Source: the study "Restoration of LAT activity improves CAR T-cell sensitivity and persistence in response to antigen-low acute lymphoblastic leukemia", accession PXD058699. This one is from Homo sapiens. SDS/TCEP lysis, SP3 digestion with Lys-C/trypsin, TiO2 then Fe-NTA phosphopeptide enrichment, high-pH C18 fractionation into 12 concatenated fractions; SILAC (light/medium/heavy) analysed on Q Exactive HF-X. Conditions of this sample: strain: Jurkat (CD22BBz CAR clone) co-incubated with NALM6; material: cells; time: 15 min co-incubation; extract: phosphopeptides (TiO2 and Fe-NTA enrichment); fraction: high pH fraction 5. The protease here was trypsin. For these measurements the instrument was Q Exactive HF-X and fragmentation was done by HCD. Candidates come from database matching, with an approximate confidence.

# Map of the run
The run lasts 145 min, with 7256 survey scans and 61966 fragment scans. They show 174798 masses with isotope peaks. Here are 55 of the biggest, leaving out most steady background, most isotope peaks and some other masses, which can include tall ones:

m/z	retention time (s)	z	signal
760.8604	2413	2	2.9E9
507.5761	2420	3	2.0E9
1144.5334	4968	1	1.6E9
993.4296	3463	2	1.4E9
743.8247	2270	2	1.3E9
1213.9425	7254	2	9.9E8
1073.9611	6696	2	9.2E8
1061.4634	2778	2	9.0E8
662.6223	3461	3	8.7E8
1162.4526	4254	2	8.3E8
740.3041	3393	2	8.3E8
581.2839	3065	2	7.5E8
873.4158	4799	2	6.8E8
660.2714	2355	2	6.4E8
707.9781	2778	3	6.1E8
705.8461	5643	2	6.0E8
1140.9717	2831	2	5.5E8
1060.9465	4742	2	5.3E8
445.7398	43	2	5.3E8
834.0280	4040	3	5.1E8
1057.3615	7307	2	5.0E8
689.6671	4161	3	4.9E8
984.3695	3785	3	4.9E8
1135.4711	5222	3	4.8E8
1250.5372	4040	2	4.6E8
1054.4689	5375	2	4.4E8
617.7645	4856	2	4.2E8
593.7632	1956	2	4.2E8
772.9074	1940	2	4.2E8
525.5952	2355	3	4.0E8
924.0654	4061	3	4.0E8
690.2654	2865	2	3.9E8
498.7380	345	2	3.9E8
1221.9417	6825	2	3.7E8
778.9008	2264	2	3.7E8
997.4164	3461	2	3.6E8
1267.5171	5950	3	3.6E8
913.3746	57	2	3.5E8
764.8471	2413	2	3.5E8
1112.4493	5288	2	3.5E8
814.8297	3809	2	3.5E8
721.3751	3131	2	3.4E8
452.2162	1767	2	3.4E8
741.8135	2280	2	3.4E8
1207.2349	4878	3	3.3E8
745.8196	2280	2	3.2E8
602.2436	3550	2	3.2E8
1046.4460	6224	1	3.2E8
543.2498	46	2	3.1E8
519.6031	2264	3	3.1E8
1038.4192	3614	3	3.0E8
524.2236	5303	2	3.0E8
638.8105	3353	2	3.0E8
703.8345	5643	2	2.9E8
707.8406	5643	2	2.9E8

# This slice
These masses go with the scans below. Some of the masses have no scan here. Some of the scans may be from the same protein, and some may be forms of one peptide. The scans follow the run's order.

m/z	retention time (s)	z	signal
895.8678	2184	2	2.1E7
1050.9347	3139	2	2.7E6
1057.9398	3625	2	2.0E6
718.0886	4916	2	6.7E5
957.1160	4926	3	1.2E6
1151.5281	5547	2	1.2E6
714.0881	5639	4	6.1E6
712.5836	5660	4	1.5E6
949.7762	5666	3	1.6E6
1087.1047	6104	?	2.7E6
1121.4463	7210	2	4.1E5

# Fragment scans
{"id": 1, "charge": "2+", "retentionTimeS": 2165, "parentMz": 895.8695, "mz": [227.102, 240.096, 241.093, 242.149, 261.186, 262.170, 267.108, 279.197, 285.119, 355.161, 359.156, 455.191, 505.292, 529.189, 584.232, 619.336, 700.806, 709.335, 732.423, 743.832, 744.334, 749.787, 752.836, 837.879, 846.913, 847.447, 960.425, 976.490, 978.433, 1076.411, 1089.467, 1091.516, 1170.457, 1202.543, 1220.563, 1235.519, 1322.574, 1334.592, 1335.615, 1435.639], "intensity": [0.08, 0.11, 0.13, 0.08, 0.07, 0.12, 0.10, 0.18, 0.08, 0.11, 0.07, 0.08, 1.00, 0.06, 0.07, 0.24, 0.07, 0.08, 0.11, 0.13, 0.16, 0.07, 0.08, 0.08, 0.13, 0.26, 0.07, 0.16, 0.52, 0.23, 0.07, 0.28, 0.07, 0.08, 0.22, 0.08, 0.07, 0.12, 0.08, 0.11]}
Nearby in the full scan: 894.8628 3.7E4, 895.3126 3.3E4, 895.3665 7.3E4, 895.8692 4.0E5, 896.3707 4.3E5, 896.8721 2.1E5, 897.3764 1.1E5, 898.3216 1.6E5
Annotation: 279.197 = y2, 505.292 = y4, 619.336 = y5, 732.423 = y6, 847.447 = y7, 976.490 = y8, 1091.516 = y9, 1220.563 = y10, 1334.592 = y11, 1435.639 = y12, 261.186 = y2-H2O, 262.170 = y2-NH3, 1202.543 = y10-H2O, 752.836 = y13-H3PO4^2+, 359.156 = b4-H3PO4, 227.102 = internal-PE, 355.161 = internal-PEQ
Ranked matches:
1) TSS[Phospho]TNEDEDLNPEQK[Label:2H(4)] (55%)
2) TS[Phospho]STNEDEDLNPEQK[Label:2H(4)] (20%)
3) TSST[Phospho]NEDEDLNPEQK[Label:2H(4)] (10%)
4) T[Phospho]SSTNEDEDLNPEQK[Label:2H(4)] (10%)

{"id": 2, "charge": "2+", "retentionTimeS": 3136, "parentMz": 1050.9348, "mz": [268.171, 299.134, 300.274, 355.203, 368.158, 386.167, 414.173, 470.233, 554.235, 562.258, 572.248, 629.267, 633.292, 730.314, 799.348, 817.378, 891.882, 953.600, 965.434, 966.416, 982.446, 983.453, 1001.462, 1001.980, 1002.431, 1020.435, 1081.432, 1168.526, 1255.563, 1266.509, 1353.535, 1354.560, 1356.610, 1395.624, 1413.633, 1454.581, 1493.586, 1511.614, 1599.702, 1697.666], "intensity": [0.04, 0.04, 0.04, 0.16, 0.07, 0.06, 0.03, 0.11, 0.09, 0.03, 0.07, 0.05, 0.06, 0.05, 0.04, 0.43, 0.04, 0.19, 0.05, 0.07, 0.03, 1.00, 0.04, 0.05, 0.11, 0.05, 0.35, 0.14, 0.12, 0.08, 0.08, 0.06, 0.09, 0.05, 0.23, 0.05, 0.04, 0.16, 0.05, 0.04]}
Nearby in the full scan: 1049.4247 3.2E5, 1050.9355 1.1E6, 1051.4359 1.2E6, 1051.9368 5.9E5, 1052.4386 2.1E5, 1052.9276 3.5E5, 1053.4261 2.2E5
Annotation: 268.171 = y2, 355.203 = y3, 470.233 = y4, 633.292 = y5, 817.378 = y7, 1081.432 = y9, 1266.509 = y11, 1353.535 = y12, 1454.581 = y13, 1511.614 = y14, 1697.666 = y15, 1020.435 = b11, 983.453 = y9-H3PO4, 1168.526 = y11-H3PO4, 1255.563 = y12-H3PO4, 1356.610 = y13-H3PO4, 1413.633 = y14-H3PO4, 1493.586 = y14-H2O, 1599.702 = y15-H3PO4, 299.134 = b4-H2O, 386.167 = b5-H2O, 572.248 = b6-H2O, 629.267 = b7-H2O, 730.314 = b8-H2O, 1002.431 = b11-H2O
Ranked matches:
1) GGTTSWGTSGQPS[Phospho]PSYDSSR[Label:13C(6)] (99%)

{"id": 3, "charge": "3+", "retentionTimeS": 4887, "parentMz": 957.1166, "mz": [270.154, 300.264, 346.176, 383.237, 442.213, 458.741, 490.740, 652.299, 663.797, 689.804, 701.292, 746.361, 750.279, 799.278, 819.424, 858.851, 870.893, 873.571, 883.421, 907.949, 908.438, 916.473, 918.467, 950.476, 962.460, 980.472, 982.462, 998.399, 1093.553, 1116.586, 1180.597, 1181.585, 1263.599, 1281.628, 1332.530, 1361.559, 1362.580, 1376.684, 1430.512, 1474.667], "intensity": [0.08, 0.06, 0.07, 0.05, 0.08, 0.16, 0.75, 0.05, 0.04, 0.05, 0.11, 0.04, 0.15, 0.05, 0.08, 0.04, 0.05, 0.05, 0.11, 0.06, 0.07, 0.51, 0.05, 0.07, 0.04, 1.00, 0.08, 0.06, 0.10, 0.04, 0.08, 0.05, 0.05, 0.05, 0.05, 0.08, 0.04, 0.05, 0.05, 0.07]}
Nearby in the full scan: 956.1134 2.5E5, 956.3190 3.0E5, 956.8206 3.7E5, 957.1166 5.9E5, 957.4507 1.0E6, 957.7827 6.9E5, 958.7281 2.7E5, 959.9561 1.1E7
Annotation: 883.421 = y7, 442.213 = y7^2+, 980.472 = y8, 490.740 = y8^2+, 1093.553 = y9, 1180.597 = y10, 1281.628 = y11, 1361.559 = b12, 1474.667 = b13, 819.424 = y7-CH4SO, 916.473 = y8-CH4SO, 962.460 = y8-H2O, 458.741 = y8-CH4SO^2+, 1116.586 = y10-CH4SO, 746.361 = y13-NH3^2+, 346.176 = b3-H2O, 950.476 = b9-H3PO4, 1263.599 = b12-H3PO4, 1376.684 = b13-H3PO4
Ranked matches:
1) LSYPPHSVS[Phospho]PTDINTSLPPM[Oxidation]SSFHR[Label:13C(6)] (55%)
2) LSYPPHS[Phospho]VSPTDINTSLPPM[Oxidation]SSFHR[Label:13C(6)] (15%)
3) LS[Phospho]YPPHSVSPTDINTSLPPM[Oxidation]SSFHR[Label:13C(6)] (15%)

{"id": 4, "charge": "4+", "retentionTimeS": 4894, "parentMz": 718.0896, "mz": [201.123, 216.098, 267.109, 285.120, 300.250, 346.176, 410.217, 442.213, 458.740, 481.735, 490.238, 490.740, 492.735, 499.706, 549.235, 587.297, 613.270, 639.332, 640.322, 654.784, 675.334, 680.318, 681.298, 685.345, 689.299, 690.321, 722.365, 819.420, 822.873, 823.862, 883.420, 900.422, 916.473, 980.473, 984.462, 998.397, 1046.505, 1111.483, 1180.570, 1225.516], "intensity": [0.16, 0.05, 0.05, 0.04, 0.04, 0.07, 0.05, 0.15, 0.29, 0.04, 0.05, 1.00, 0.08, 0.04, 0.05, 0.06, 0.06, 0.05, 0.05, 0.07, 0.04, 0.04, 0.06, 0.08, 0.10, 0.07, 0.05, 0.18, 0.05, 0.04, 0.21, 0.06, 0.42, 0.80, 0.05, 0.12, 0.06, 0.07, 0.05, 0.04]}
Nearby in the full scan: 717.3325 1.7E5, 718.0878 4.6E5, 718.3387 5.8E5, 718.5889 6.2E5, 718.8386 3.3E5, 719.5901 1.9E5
Annotation: 639.332 = y5, 883.420 = y7, 442.213 = y7^2+, 980.473 = y8, 490.740 = y8^2+, 201.123 = b2, 681.298 = b12^2+, 722.365 = y6-CH4SO, 819.420 = y7-CH4SO, 410.217 = y7-CH4SO^2+, 916.473 = y8-CH4SO, 458.740 = y8-CH4SO^2+, 481.735 = y8-H2O^2+, 346.176 = b3-H2O, 216.098 = internal-NT
Ranked matches:
1) LSYPPHSVS[Phospho]PTDINTSLPPM[Oxidation]SSFHR[Label:13C(6)] (65%)
2) LSYPPHS[Phospho]VSPTDINTSLPPM[Oxidation]SSFHR[Label:13C(6)] (15%)

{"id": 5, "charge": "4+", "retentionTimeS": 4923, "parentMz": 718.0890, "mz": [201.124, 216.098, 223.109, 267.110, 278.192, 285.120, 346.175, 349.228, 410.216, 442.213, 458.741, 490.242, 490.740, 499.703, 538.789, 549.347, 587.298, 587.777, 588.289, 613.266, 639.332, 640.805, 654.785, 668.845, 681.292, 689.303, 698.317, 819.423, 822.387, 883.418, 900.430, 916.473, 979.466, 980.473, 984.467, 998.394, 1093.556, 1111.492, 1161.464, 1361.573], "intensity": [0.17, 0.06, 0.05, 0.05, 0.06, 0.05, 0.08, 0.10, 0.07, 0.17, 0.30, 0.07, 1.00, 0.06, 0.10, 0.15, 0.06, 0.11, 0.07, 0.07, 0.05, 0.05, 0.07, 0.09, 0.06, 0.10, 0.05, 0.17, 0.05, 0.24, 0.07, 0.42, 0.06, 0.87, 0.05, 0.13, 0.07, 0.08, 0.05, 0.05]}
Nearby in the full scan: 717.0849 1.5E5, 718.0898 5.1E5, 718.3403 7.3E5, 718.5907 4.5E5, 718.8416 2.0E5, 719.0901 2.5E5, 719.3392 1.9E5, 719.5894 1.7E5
Annotation: 639.332 = y5, 883.418 = y7, 442.213 = y7^2+, 980.473 = y8, 490.740 = y8^2+, 1093.556 = y9, 201.124 = b2, 1361.573 = b12, 681.292 = b12^2+, 819.423 = y7-CH4SO, 410.216 = y7-CH4SO^2+, 916.473 = y8-CH4SO, 458.741 = y8-CH4SO^2+, 346.175 = b3-H2O, 216.098 = internal-NT
Ranked matches:
1) LSYPPHSVS[Phospho]PTDINTSLPPM[Oxidation]SSFHR[Label:13C(6)] (65%)
2) LSYPPHS[Phospho]VSPTDINTSLPPM[Oxidation]SSFHR[Label:13C(6)] (15%)

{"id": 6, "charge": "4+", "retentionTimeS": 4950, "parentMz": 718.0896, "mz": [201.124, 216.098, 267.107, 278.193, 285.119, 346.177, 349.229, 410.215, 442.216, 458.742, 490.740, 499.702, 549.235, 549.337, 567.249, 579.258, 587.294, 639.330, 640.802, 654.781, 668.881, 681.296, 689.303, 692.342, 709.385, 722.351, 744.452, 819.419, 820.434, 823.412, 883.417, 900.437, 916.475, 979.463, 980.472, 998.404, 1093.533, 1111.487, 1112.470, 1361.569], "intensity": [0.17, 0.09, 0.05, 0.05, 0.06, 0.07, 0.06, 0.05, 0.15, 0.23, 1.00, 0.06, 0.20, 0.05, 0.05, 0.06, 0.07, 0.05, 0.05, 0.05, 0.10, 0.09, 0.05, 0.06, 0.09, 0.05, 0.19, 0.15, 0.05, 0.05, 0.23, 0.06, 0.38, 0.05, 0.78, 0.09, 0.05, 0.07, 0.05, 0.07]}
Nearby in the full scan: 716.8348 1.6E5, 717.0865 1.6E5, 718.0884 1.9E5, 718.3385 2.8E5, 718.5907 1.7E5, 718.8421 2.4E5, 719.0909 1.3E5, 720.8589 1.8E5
Annotation: 639.330 = y5, 883.417 = y7, 442.216 = y7^2+, 980.472 = y8, 490.740 = y8^2+, 201.124 = b2, 1361.569 = b12, 681.296 = b12^2+, 819.419 = y7-CH4SO, 410.215 = y7-CH4SO^2+, 916.475 = y8-CH4SO, 458.742 = y8-CH4SO^2+, 346.177 = b3-H2O, 216.098 = internal-NT
Ranked matches:
1) LSYPPHSVS[Phospho]PTDINTSLPPM[Oxidation]SSFHR[Label:13C(6)] (40%)
2) LSYPPHS[Phospho]VSPTDINTSLPPM[Oxidation]SSFHR[Label:13C(6)] (10%)

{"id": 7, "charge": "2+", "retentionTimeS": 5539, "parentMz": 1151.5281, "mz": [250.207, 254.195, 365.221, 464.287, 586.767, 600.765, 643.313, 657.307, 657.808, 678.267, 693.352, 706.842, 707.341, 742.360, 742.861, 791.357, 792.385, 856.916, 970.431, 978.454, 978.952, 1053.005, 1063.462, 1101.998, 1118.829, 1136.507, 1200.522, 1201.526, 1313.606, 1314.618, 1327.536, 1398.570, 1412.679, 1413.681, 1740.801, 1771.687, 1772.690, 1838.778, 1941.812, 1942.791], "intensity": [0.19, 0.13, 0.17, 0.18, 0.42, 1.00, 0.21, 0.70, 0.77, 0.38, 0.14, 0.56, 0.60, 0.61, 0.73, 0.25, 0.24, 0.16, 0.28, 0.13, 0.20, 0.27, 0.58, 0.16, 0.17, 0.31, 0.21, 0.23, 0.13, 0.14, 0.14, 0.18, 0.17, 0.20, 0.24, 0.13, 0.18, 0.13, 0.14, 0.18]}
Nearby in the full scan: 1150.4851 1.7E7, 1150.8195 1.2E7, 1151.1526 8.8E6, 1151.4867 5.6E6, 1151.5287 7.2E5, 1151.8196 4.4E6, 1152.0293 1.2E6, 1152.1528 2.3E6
Annotation: 970.431 = y8, 1838.778 = y16, 1101.998 = y20^2+, 464.287 = b5, 1136.507 = y10-H3PO4, 1740.801 = y16-H3PO4, 1053.005 = y20-H3PO4^2+, 1314.618 = b13-H2O
Ranked matches:
1) VPPGLPSSVYAPS[Phospho]PNSDDFNR[Label:13C(6)] (50%)
2) VPPGLPSS[Phospho]VYAPSPNSDDFNR[Label:13C(6)] (5%)

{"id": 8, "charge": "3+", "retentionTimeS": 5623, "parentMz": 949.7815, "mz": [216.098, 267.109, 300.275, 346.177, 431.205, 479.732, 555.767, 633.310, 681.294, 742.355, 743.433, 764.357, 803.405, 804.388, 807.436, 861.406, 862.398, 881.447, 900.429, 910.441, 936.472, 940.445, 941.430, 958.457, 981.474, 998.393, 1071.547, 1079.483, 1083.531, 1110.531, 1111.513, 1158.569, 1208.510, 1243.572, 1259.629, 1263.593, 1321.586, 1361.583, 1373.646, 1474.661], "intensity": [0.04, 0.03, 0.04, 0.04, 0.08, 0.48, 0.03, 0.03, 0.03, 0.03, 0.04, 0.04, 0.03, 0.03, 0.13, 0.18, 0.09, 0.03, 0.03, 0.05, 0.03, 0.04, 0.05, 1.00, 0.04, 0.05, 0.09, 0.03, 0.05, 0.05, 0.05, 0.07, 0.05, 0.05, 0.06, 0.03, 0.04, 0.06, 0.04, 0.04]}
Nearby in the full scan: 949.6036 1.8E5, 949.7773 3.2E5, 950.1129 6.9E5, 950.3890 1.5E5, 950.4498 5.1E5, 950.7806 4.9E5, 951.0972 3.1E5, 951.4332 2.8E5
Annotation: 633.310 = y5, 764.357 = y6, 861.406 = y7, 431.205 = y7^2+, 958.457 = y8, 479.732 = y8^2+, 1071.547 = y9, 1158.569 = y10, 1259.629 = y11, 1373.646 = y12, 900.429 = y16^2+, 881.447 = b8, 1361.583 = b12, 681.294 = b12^2+, 1474.661 = b13, 940.445 = y8-H2O, 941.430 = y8-NH3, 346.177 = b3-H2O, 1263.593 = b12-H3PO4, 216.098 = internal-NT
Ranked matches:
1) LSYPPHSVS[Phospho]PTDINTSLPPMSSFHR (85%)

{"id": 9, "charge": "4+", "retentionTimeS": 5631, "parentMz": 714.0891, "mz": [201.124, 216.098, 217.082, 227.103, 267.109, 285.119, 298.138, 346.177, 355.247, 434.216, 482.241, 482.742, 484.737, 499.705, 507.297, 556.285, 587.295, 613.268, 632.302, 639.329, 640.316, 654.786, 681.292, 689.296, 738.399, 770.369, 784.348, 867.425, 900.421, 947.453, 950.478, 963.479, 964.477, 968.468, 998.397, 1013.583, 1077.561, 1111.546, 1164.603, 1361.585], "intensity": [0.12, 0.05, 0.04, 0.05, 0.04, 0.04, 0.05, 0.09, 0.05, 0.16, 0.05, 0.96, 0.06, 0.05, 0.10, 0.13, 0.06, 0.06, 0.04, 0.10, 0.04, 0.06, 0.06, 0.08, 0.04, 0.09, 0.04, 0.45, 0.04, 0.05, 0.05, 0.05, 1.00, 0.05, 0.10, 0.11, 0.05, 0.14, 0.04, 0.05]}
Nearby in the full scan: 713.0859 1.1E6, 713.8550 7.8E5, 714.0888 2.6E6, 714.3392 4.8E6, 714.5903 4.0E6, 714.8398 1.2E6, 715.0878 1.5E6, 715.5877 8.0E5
Relative to scan 8, this peptide measures about 6.00 Da heavier. The peaks in common include that scan's b12 and b12^2+. Moved by the same mass, divided by the ion's charge: scan 8's y5 to 639.329, y6 to 770.369, y7 to 867.425, y7^2+ to 434.216, y8 to 964.477.
Annotation: 639.329 = y5, 770.369 = y6, 867.425 = y7, 434.216 = y7^2+, 964.477 = y8, 482.742 = y8^2+, 1077.561 = y9, 1164.603 = y10, 201.124 = b2, 1361.585 = b12, 681.292 = b12^2+, 947.453 = y8-NH3, 346.177 = b3-H2O, 950.478 = b9-H3PO4, 632.302 = b12-H3PO4^2+, 216.098 = internal-NT, 217.082 = internal-TD
Ranked matches:
1) LSYPPHSVS[Phospho]PTDINTSLPPMSSFHR[Label:13C(6)] (65%)
2) LSYPPHS[Phospho]VSPTDINTSLPPMSSFHR[Label:13C(6)] (15%)
3) LSYPPHSVSPT[Phospho]DINTSLPPMSSFHR[Label:13C(6)] (10%)

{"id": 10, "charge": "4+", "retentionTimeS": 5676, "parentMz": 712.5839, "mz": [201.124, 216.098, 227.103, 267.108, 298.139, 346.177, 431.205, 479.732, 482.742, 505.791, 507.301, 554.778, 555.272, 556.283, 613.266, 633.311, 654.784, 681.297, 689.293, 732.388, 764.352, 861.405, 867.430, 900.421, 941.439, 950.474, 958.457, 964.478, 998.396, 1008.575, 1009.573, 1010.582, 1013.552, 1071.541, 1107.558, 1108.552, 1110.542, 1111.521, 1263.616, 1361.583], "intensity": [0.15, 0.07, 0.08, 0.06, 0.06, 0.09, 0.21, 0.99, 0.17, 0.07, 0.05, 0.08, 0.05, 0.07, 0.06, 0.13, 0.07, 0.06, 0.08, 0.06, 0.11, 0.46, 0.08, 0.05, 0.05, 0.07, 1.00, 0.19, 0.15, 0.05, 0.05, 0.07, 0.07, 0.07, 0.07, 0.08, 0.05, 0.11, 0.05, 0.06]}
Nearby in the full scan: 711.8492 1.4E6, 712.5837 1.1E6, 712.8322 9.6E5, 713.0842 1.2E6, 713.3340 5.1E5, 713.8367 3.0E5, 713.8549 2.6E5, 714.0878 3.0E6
The same neutral mass as scan 8, in a different charge state. Recurring here: that scan's b12^2+, y5, y6, y7, y7^2+, y8, y8^2+ and y9.
Annotation: 633.311 = y5, 764.352 = y6, 861.405 = y7, 431.205 = y7^2+, 958.457 = y8, 479.732 = y8^2+, 1071.541 = y9, 201.124 = b2, 1361.583 = b12, 681.297 = b12^2+, 941.439 = y8-NH3, 346.177 = b3-H2O, 950.474 = b9-H3PO4, 216.098 = internal-NT
Ranked matches:
1) LSYPPHSVS[Phospho]PTDINTSLPPMSSFHR (65%)
2) LSYPPHS[Phospho]VSPTDINTSLPPMSSFHR (20%)

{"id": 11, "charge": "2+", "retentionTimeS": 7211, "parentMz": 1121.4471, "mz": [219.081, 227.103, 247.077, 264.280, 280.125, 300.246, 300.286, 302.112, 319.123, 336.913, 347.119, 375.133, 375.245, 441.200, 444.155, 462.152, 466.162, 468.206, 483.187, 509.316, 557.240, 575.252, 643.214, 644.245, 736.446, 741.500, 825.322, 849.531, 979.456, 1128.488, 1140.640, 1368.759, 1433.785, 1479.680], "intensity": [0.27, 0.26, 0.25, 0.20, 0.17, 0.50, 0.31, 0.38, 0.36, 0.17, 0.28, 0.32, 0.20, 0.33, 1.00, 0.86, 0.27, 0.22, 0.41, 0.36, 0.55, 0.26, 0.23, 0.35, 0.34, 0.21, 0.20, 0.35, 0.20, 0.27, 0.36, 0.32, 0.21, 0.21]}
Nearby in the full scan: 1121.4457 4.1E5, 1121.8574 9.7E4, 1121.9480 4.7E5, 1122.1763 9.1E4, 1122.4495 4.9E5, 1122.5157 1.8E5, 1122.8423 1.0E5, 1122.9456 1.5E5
Annotation: 483.187 = y3, 643.214 = y4, 247.077 = b2, 375.133 = b3, 575.252 = b5, 825.322 = y6-H3PO4, 444.155 = b4-H2O, 557.240 = b5-H2O, 1128.488 = b10-NH3, 219.081 = a2
Ranked matches:
1) DMQSIQNSLQSSS[Phospho]LC[Carbamidomethyl]WDY (35%)
2) DMQSIQNS[Phospho]LQSSSLC[Carbamidomethyl]WDY (30%)
3) DMQSIQNSLQS[Phospho]SSLC[Carbamidomethyl]WDY (15%)
4) DMQSIQNSLQSS[Phospho]SLC[Carbamidomethyl]WDY (10%)

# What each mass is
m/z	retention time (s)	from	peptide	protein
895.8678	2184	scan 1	TSS[Phospho]TNEDEDLNPEQK[Label:2H(4)] (site uncertain)	TCF12
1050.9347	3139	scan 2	GGTTSWGTSGQPS[Phospho]PSYDSSR[Label:13C(6)]	TCF12
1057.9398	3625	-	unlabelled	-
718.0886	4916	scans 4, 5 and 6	LSYPPHSVS[Phospho]PTDINTSLPPM[Oxidation]SSFHR[Label:13C(6)] (uncertain)	TCF12, if the peptide is right
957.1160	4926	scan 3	LSYPPHSVS[Phospho]PTDINTSLPPM[Oxidation]SSFHR[Label:13C(6)] (site uncertain)	TCF12
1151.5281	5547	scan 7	VPPGLPSSVYAPS[Phospho]PNSDDFNR[Label:13C(6)] (uncertain)	TCF12, if the peptide is right
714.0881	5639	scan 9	LSYPPHSVS[Phospho]PTDINTSLPPMSSFHR[Label:13C(6)] (site uncertain)	TCF12
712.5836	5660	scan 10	LSYPPHSVS[Phospho]PTDINTSLPPMSSFHR (site uncertain)	TCF12
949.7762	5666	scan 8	LSYPPHSVS[Phospho]PTDINTSLPPMSSFHR	TCF12
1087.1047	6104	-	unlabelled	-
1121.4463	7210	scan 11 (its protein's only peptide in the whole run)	DMQSIQNSLQSSS[Phospho]LC[Carbamidomethyl]WDY (site uncertain)	CEP57 (rests on one peptide)

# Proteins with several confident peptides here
- Scans 1, 2, 3, 8, 9 and 10: 3 peptides of Transcription factor 12 (TCF12, Q99081). These scans cover residues 55-74, 275-299 and 557-571 of its 682 residues. Scans 4, 5, 6 and 7 may belong here too.